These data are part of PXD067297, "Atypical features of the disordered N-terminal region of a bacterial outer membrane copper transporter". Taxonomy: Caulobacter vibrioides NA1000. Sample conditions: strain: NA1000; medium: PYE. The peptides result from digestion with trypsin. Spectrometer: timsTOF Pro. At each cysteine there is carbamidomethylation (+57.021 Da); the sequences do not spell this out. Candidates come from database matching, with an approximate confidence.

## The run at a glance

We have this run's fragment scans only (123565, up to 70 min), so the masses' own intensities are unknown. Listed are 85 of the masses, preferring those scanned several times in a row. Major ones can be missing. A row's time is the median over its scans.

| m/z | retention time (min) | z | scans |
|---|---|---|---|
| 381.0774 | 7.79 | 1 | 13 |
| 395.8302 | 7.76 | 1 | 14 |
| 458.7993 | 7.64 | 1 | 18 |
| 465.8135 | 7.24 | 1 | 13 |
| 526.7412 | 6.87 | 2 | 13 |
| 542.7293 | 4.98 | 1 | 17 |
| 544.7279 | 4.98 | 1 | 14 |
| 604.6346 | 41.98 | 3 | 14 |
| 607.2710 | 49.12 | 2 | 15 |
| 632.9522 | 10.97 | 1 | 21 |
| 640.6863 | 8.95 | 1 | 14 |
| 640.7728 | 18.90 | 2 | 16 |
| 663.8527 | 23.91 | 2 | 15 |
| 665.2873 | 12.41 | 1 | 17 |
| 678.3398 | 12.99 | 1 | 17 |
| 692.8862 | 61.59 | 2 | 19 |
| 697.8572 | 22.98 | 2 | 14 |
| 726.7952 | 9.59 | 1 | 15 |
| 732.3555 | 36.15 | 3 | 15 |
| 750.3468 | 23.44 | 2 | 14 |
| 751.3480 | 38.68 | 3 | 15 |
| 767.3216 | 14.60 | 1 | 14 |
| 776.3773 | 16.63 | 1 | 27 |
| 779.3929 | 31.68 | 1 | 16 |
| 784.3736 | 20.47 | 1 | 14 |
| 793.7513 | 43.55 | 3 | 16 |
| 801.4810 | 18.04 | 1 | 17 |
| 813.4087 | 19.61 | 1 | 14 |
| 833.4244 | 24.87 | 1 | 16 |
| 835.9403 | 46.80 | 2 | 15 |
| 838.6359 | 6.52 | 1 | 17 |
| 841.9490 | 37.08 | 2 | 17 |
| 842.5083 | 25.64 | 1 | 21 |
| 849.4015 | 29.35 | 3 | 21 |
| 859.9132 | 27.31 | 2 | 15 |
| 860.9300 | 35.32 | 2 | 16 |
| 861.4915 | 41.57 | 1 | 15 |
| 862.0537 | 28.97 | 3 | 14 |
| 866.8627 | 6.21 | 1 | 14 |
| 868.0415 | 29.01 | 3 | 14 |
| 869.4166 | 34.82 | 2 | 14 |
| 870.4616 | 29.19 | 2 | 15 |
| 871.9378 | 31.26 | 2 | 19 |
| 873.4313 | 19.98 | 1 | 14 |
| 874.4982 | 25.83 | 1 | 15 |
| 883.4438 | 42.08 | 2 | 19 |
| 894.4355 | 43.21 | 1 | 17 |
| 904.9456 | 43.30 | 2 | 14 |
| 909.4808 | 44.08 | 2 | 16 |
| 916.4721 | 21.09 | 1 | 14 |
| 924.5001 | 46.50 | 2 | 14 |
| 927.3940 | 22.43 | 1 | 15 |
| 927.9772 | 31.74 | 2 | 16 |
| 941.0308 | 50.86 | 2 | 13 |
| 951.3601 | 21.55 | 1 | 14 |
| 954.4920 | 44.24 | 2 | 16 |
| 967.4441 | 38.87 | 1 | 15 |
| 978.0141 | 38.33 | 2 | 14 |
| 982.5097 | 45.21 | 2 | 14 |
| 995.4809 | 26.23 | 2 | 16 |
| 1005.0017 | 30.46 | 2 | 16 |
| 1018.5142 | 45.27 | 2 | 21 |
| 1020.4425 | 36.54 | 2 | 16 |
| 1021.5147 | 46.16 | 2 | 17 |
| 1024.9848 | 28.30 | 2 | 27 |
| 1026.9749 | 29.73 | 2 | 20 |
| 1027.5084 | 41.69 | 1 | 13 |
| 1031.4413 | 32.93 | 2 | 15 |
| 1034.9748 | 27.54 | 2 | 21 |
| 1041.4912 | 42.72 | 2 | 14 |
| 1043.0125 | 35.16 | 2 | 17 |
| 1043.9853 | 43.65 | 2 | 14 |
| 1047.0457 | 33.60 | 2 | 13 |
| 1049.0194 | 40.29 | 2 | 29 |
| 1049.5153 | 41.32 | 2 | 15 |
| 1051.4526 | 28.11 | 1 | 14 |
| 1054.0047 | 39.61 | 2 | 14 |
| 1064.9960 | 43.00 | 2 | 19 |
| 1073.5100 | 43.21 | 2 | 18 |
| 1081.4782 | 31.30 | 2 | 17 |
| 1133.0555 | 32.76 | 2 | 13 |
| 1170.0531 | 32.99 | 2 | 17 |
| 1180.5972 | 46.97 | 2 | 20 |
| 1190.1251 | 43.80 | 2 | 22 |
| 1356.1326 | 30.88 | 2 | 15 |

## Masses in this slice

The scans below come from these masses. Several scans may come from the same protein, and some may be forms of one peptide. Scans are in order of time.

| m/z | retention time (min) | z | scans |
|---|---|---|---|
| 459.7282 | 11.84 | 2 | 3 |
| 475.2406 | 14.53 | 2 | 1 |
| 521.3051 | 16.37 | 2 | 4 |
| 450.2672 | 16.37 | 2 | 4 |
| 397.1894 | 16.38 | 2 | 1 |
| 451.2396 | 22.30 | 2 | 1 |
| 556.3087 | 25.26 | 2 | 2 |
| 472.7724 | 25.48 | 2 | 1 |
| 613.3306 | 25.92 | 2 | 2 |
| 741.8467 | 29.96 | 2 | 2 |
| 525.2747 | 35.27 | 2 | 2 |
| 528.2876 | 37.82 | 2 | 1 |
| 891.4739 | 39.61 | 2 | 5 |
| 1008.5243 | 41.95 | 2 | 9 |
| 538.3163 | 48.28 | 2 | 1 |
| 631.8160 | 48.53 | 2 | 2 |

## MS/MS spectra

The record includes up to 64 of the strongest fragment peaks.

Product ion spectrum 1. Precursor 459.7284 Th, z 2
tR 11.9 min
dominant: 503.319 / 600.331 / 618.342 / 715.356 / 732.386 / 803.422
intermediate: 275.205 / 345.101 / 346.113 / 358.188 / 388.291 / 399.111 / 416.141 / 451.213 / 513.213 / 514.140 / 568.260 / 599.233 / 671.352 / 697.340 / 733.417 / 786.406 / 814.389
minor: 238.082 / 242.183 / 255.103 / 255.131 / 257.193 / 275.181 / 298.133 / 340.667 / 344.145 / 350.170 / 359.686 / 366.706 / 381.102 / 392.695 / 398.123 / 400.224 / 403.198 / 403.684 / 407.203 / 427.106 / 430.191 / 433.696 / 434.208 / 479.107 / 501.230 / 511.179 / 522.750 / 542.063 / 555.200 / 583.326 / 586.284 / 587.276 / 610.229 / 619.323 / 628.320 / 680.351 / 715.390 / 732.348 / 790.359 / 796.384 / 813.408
Possible identities:
  DANDDLKK, probability 0.99
Protein: Ribosome-recycling factor (frr, B8GWS0)
Fragment assignments: 275.205 y2+, 388.291 y3+, 503.319 y4+, 618.342 y5+, 732.386 y6+, 803.422 y7+, 416.141 b4+, 600.331 y5-H2O+, 715.356 y6-NH3+, 358.188 y6-NH3++, 786.406 y7-NH3+, 398.123 b4-H2O+, 399.111 b4-NH3+, 514.140 b5-NH3+, 451.213 precursor-NH3++, 344.145 int DDL, 345.101 int NDD

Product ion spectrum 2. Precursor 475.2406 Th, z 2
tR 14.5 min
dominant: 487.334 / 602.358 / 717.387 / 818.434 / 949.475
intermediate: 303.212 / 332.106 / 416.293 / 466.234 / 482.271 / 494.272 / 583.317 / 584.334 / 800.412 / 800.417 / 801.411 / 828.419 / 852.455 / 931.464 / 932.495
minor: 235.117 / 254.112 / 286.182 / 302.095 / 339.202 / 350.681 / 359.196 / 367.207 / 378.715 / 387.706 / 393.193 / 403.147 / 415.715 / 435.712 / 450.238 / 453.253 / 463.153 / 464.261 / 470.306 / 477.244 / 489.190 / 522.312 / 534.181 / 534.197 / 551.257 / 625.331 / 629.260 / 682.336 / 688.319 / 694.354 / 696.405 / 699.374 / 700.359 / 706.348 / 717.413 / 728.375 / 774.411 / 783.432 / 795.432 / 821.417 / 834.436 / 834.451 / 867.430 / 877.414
Possible identities:
  MTDDAIKR, probability 0.99
Protein: Ribosome-recycling factor (frr, B8GWS0)
Fragment assignments: 303.212 y2+, 416.293 y3+, 487.334 y4+, 602.358 y5+, 717.387 y6+, 359.196 y6++, 818.434 y7+, 463.153 b4+, 534.181 b5+, 286.182 y2-NH3+, 470.306 y4-NH3+, 699.374 y6-H2O+, 700.359 y6-NH3+, 350.681 y6-NH3++, 800.417 y7-H2O+, 801.411 y7-NH3+, 629.260 b6-H2O+, 466.234 precursor-H2O++, 949.475 precursor+, 302.095 int DDA, 332.106 int TDD, 403.147 int TDDA

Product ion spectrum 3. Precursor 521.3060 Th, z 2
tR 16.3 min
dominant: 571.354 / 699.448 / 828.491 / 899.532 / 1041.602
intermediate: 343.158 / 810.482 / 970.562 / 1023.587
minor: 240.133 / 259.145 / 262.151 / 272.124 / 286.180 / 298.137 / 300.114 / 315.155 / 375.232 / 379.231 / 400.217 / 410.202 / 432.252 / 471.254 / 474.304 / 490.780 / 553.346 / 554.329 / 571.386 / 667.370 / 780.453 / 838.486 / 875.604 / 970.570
Possible identities:
  AAAEKPVLSR, probability 0.99
Protein: Ribosome-recycling factor (frr, B8GWS0)
Fragment assignments: 262.151 y2+, 375.232 y3+, 474.304 y4+, 571.354 y5+, 286.180 y5++, 699.448 y6+, 828.491 y7+, 899.532 y8+, 970.570 y9+, 343.158 b4+, 471.254 b5+, 667.370 b7+, 780.453 b8+, 553.346 y5-H2O+, 554.329 y5-NH3+, 810.482 y7-H2O+, 1041.602 precursor+, 272.124 int AAE, 400.217 int AAEK

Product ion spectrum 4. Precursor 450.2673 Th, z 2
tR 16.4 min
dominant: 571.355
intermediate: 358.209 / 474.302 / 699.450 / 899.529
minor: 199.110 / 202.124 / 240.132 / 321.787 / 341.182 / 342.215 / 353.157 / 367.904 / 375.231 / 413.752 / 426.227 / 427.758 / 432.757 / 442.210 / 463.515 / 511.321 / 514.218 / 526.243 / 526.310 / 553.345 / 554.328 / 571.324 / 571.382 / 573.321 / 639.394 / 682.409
Relative to scan 3, the neutral mass is about 142.08 Da lighter. Shared peaks include that scan's y3+, y4+, y5+ and y6+.
Possible identities:
  AEKPVLSR, probability 0.99
Protein: Ribosome-recycling factor (frr, B8GWS0)
Fragment assignments: 375.231 y3+, 474.302 y4+, 571.355 y5+, 699.450 y6+, 358.209 y3-NH3+, 553.345 y5-H2O+, 554.328 y5-NH3+, 899.529 precursor+

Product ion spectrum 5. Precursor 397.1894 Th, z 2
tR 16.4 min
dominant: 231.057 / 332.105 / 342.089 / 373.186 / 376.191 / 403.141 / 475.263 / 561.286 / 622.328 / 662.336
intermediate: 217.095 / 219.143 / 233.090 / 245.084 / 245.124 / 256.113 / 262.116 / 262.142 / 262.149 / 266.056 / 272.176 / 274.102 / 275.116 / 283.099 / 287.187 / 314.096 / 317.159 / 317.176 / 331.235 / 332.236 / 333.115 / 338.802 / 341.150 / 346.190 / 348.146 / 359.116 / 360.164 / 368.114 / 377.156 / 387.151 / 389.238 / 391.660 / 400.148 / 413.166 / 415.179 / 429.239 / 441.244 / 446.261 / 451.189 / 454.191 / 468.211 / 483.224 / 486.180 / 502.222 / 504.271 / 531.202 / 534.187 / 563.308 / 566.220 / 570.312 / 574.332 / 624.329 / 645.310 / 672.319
Relative to scan 2, the neutral mass is about 156.10 Da lighter. The peaks in common include that scan's b5+. Moved by the same mass: scan 2's y4+ to 331.235 (y3+ here), y5+ to 446.261 (y4+ here), y6+ to 561.286 (y5+ here), y7+ to 662.336 (y6+ here).
Possible identities:
  MTDDAIK, probability 0.98
Protein: Ribosome-recycling factor (frr, B8GWS0)
Fragment assignments: 331.235 y3+, 446.261 y4+, 561.286 y5+, 662.336 y6+, 534.187 b5+, 429.239 y4-NH3+, 645.310 y6-NH3+

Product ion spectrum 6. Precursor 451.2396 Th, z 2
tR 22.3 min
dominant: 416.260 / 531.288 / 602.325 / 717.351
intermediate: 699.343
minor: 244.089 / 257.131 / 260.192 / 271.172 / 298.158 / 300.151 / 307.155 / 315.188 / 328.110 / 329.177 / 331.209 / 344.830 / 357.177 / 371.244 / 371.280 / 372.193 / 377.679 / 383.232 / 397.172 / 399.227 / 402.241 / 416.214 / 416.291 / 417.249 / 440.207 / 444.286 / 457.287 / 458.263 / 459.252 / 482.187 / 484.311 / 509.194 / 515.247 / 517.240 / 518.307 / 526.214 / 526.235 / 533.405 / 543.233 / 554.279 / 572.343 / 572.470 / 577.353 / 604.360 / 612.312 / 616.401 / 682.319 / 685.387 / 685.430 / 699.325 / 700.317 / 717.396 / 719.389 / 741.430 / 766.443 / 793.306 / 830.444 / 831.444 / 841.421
Possible identities:
  ALDADGALR, probability 0.99
Protein: biotin--[biotin carboxyl-carrier protein] ligase (CCNA_02014, A0A0H3C9M0)
Fragment assignments: 416.260 y4+, 531.288 y5+, 602.325 y6+, 717.351 y7+, 830.444 y8+, 699.343 y7-H2O+, 700.317 y7-NH3+, 357.177 int DGAL

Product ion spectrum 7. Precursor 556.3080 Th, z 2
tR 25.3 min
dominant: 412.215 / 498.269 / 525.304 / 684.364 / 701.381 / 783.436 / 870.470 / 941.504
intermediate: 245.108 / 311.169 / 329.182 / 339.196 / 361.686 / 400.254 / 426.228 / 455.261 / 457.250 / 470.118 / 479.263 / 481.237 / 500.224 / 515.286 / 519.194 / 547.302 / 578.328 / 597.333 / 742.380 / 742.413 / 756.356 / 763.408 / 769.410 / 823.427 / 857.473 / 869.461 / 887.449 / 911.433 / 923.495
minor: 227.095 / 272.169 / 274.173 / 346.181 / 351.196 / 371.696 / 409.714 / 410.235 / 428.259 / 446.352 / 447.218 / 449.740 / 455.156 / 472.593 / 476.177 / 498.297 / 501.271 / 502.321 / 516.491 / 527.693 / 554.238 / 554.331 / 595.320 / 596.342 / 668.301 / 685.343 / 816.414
Possible identities:
  AVASVSVPEPR, probability 0.99
Protein: Ribosome-recycling factor (frr, B8GWS0)
Fragment assignments: 272.169 y2+, 498.269 y4+, 597.333 y5+, 684.364 y6+, 783.436 y7+, 870.470 y8+, 941.504 y9+, 329.182 b4+, 428.259 b5+, 515.286 b6+, 481.237 y4-NH3+, 923.495 y9-H2O+, 311.169 b4-H2O+, 410.235 b5-H2O+, 596.342 b7-H2O+, 400.254 a5+, 547.302 precursor-H2O++

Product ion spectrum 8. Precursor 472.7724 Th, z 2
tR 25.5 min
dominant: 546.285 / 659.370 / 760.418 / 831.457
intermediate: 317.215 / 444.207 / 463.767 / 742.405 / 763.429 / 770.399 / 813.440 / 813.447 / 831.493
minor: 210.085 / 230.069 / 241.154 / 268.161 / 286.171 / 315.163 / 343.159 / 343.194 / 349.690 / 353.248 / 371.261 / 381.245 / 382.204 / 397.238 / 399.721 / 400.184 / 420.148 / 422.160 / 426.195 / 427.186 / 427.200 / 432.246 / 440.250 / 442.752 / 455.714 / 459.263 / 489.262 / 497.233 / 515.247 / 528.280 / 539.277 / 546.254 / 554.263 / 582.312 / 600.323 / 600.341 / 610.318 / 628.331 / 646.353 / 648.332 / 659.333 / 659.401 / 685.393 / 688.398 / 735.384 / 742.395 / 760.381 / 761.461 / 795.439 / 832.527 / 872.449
Possible identities:
  IATLGGDIGK, probability 0.99
Protein: Phosphopantetheine adenylyltransferase (coaD, B8GVE7)
Fragment assignments: 317.215 y3+, 432.246 y4+, 489.262 y5+, 546.285 y6+, 659.370 y7+, 760.418 y8+, 831.457 y9+, 286.171 b3+, 628.331 b7+, 528.280 y6-H2O+, 742.405 y8-H2O+, 813.447 y9-H2O+, 268.161 b3-H2O+, 381.245 b4-H2O+, 610.318 b7-H2O+, 463.767 precursor-H2O++, 343.159 int LGGD, 343.194 int ATLG

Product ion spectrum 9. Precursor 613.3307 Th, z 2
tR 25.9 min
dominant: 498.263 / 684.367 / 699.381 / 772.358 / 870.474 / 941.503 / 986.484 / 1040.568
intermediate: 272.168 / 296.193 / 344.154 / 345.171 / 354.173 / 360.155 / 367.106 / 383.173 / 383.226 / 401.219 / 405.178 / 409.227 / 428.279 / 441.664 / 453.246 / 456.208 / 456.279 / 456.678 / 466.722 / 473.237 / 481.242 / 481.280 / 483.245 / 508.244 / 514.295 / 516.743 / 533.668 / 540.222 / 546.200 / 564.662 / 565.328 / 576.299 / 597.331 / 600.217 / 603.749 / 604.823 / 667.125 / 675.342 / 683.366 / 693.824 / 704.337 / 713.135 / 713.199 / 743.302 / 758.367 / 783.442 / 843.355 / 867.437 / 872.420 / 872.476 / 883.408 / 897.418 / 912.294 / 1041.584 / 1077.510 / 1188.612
Relative to scan 7, the neutral mass is about 114.05 Da heavier. Shared peaks include scan 7's y2+, y4+, y5+, y6+, y7+, y8+ and y9+.
Possible identities:
  NAVASVSVPEPR, probability 0.99
Protein: Ribosome-recycling factor (frr, B8GWS0)
Fragment assignments: 272.168 y2+, 401.219 y3+, 498.263 y4+, 597.331 y5+, 684.367 y6+, 783.442 y7+, 870.474 y8+, 941.503 y9+, 1040.568 y10+, 481.242 y4-NH3+, 604.823 precursor-NH3++, 383.226 int VSVP

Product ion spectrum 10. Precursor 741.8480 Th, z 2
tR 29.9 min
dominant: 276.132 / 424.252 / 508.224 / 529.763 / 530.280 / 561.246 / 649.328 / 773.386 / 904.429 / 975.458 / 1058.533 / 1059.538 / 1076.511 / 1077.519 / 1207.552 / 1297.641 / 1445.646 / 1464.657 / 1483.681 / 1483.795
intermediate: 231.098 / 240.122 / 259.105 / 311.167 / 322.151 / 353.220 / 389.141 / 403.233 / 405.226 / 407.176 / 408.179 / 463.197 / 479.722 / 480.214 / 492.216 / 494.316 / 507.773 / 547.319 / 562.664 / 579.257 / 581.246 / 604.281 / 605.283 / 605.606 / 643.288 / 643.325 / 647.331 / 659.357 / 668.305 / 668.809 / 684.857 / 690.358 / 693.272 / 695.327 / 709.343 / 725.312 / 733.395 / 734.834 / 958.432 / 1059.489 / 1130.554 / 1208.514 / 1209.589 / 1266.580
Possible identities:
  FQMTAMNQQLDR, probability 0.99
Protein: Phosphopantetheine adenylyltransferase (coaD, B8GVE7)
Fragment assignments: 403.233 y3+, 659.357 y5+, 773.386 y6+, 904.429 y7+, 975.458 y8+, 1076.511 y9+, 1207.552 y10+, 604.281 y10++, 668.305 y11++, 276.132 b2+, 407.176 b3+, 508.224 b4+, 579.257 b5+, 958.432 y8-NH3+, 479.722 y8-NH3++, 1059.489 y9-NH3+, 529.763 y9-H2O++, 259.105 b2-NH3+, 561.246 b5-H2O+, 693.272 b6-NH3+, 668.809 y11++ isotope, 1077.519 y9+ isotope

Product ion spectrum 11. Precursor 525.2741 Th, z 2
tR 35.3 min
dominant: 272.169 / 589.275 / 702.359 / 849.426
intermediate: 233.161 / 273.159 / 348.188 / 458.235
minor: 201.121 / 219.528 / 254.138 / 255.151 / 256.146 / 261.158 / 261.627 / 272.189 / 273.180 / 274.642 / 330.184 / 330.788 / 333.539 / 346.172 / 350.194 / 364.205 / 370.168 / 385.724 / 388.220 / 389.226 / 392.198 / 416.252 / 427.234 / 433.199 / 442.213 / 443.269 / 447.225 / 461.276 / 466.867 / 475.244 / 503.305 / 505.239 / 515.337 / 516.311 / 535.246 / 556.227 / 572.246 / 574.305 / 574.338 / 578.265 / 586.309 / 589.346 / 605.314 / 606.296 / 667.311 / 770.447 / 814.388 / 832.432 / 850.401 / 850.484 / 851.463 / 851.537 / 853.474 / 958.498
Possible identities:
  TVFLMADPR, probability 0.99
Protein: Phosphopantetheine adenylyltransferase (coaD, B8GVE7)
Fragment assignments: 272.169 y2+, 458.235 y4+, 589.275 y5+, 702.359 y6+, 849.426 y7+, 201.121 b2+, 348.188 b3+, 461.276 b4+, 370.168 y3-NH3+, 572.246 y5-NH3+, 330.184 b3-H2O+, 443.269 b4-H2O+, 574.305 b5-H2O+, 261.158 int FL, 392.198 int FLM

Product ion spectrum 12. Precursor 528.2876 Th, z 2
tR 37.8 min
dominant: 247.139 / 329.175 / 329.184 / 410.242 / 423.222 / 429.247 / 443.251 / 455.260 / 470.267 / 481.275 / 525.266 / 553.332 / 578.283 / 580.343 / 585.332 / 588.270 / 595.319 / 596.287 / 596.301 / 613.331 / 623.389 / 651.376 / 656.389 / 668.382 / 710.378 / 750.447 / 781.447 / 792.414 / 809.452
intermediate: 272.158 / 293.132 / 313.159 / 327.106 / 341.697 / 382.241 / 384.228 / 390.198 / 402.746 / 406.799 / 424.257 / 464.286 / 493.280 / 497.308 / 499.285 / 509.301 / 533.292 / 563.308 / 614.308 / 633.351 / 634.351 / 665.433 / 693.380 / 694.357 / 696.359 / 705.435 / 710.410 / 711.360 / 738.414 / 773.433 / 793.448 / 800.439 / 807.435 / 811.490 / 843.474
Possible identities:
  ASGLGLNPVVE, probability 0.98
Protein: Ribosome-recycling factor (frr, B8GWS0)
Fragment assignments: 443.251 y4+, 329.184 b4+, 499.285 b6+, 613.331 b7+, 710.378 b8+, 809.452 b9+, 481.275 b6-H2O+, 595.319 b7-H2O+, 596.301 b7-NH3+, 792.414 b9-NH3+, 585.332 a7+, 410.242 int NPVV, 424.257 int LNPV

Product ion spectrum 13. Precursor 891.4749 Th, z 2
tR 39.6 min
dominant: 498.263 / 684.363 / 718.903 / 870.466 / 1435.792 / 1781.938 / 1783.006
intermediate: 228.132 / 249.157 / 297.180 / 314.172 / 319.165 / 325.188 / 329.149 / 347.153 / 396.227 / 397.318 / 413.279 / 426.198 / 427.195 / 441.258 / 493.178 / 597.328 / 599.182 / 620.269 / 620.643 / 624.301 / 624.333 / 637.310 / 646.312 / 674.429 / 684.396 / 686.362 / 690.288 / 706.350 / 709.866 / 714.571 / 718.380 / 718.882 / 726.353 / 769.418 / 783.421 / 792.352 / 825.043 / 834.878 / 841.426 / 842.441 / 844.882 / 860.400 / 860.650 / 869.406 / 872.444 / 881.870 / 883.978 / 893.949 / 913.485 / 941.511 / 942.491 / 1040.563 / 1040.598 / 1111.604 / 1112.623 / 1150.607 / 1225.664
Compared with scan 9, this peptide measures about 556.29 Da heavier. Shared peaks include scan 9's y4+, y5+, y6+, y8+, y9+ and y10+.
Possible identities:
  GSTTPLNAVASVSVPEPR, probability 0.99
Protein: Ribosome-recycling factor (frr, B8GWS0)
Fragment assignments: 498.263 y4+, 597.328 y5+, 684.363 y6+, 783.421 y7+, 870.466 y8+, 941.511 y9+, 1040.563 y10+, 1111.604 y11+, 1225.664 y12+, 1435.792 y14+, 718.380 y14++, 347.153 b4+, 841.426 b9+, 329.149 b4-H2O+, 426.198 b5-H2O+, 325.188 int PLN

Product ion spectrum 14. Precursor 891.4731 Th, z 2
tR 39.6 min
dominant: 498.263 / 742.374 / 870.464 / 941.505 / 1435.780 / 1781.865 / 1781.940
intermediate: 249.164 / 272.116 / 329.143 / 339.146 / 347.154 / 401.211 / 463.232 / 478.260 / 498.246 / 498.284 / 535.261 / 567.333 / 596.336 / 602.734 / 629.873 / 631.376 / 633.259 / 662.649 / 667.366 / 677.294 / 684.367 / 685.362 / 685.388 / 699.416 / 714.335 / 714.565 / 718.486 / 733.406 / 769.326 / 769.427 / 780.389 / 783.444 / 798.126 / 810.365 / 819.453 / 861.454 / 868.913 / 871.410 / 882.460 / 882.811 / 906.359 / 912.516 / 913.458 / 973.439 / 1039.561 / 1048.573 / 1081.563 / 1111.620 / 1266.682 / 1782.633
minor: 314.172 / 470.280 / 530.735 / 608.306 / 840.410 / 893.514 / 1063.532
Same precursor as scan 13 and at about the same time. The peaks in common include that scan's b4+, y4+, y6+, y8+, y9+, y11+ and y14+.
Possible identities:
  GSTTPLNAVASVSVPEPR, probability 0.99
Protein: Ribosome-recycling factor (frr, B8GWS0)
Fragment assignments: 401.211 y3+, 498.263 y4+, 684.367 y6+, 783.444 y7+, 870.464 y8+, 941.505 y9+, 1111.620 y11+, 1435.780 y14+, 819.453 y16++, 347.154 b4+, 742.374 b8+, 329.143 b4-H2O+, 1081.563 b12-NH3+, 1266.682 b14-H2O+, 882.460 precursor-H2O++, 1781.940 precursor+

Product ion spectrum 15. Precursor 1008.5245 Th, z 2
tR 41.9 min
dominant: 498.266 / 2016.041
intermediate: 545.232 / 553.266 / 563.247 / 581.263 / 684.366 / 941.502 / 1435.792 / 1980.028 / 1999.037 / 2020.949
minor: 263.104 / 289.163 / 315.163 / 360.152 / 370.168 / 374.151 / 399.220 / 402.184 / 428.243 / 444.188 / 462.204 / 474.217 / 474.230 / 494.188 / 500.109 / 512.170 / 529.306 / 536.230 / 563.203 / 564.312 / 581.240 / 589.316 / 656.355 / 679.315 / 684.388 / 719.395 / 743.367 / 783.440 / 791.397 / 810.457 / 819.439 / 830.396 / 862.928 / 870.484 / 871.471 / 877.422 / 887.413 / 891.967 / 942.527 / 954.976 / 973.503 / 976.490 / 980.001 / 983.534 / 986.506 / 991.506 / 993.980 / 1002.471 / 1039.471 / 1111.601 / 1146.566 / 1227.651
Compared with scan 13, the neutral mass is about 234.10 Da heavier. The peaks in common include scan 13's y4+, y6+, y8+, y9+, y11+ and y14+. Shifted by that mass: that scan's b4+ to 581.263 (b6+ here).
Possible identities:
  AYGSTTPLNAVASVSVPEPR, probability 0.99
Protein: Ribosome-recycling factor (frr, B8GWS0)
Fragment assignments: 498.266 y4+, 684.366 y6+, 783.440 y7+, 870.484 y8+, 941.502 y9+, 1111.601 y11+, 1435.792 y14+, 819.439 y16++, 581.263 b6+, 791.397 b8+, 976.490 b10+, 1146.566 b12+, 810.457 y16-H2O++, 462.204 b5-H2O+, 563.247 b6-H2O+, 887.413 b9-H2O+, 2016.041 precursor+

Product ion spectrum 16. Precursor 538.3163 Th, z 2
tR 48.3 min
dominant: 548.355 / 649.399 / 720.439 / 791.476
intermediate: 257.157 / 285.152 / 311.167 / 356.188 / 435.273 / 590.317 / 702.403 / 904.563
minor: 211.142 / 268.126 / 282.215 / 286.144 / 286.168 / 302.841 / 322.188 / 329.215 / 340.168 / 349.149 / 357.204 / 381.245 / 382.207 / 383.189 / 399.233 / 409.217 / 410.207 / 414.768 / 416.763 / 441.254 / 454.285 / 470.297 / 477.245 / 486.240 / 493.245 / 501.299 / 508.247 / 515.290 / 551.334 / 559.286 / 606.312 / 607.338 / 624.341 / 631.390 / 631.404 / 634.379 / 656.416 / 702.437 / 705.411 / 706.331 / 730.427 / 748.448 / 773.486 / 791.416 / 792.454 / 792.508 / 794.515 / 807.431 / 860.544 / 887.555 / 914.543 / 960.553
Possible identities:
  GNLAATLLFR, probability 0.99
Protein: biotin--[biotin carboxyl-carrier protein] ligase (CCNA_02014, A0A0H3C9M0)
Fragment assignments: 322.188 y2+, 435.273 y3+, 548.355 y4+, 649.399 y5+, 720.439 y6+, 791.476 y7+, 904.563 y8+, 285.152 b3+, 356.188 b4+, 631.390 y5-H2O+, 702.437 y6-H2O+, 501.299 y9-NH3++, 268.126 b3-NH3+, 409.217 b5-H2O+, 410.207 b5-NH3+, 624.341 b7-NH3+, 257.157 a3+

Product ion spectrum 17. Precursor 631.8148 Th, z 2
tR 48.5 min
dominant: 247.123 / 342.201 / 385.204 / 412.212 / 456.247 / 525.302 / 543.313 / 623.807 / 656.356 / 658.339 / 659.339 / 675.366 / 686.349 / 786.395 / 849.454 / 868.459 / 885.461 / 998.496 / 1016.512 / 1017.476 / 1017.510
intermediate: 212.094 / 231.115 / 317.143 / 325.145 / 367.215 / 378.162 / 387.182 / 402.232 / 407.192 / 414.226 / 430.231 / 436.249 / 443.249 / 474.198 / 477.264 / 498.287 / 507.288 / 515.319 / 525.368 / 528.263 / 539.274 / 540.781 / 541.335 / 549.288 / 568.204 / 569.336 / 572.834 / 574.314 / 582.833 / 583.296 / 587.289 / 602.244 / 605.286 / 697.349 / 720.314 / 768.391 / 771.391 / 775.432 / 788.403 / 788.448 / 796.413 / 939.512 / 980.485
Possible identities:
  ASASLLDQVMVE, probability 0.99
Protein: Ribosome-recycling factor (frr, B8GWS0)
Fragment assignments: 247.123 y2+, 378.162 y3+, 605.286 y5+, 720.314 y6+, 317.143 b4+, 430.231 b5+, 543.313 b6+, 658.339 b7+, 786.395 b8+, 885.461 b9+, 1016.512 b10+, 587.289 y5-H2O+, 412.212 b5-H2O+, 525.302 b6-H2O+, 768.391 b8-H2O+, 998.496 b10-H2O+, 402.232 a5+, 515.319 a6+, 342.201 int LLD, 474.198 int DQVM

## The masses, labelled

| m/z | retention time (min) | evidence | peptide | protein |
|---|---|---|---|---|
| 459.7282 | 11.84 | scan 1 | DANDDLKK | frr |
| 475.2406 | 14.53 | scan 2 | MTDDAIKR | frr |
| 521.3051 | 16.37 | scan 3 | AAAEKPVLSR | frr |
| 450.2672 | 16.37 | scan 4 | AEKPVLSR | frr |
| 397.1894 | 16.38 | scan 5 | MTDDAIK | frr |
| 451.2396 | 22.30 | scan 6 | ALDADGALR | biotin--[biotin carboxyl-carrier protein] ligase (A0A0H3C9M0) |
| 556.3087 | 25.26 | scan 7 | AVASVSVPEPR | frr |
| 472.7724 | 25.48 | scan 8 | IATLGGDIGK | coaD |
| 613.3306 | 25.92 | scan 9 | NAVASVSVPEPR | frr |
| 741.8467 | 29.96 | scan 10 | FQMTAMNQQLDR | coaD |
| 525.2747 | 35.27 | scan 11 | TVFLMADPR | coaD |
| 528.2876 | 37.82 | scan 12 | ASGLGLNPVVE | frr |
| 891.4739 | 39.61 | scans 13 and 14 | GSTTPLNAVASVSVPEPR | frr |
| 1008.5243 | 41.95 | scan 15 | AYGSTTPLNAVASVSVPEPR | frr |
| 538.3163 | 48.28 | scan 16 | GNLAATLLFR | biotin--[biotin carboxyl-carrier protein] ligase (A0A0H3C9M0) |
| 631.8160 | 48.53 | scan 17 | ASASLLDQVMVE | frr |

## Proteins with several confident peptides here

- Scans 1, 2, 3, 4, 5, 7, 9, 12, 13, 14, 15 and 17: 11 peptides of Ribosome-recycling factor (frr, B8GWS0). These scans cover residues 2-11, 35-66, 87-97, 137-144 and 166-173 of its 188 residues.
- Scans 6 and 16: 2 peptides of biotin--[biotin carboxyl-carrier protein] ligase (CCNA_02014, A0A0H3C9M0). These scans cover residues 60-69 and 221-229 of its 250 residues.
- Scans 8, 10 and 11: 3 peptides of Phosphopantetheine adenylyltransferase (coaD, B8GVE7). These scans cover residues 102-113, 117-125 and 137-146 of its 163 residues.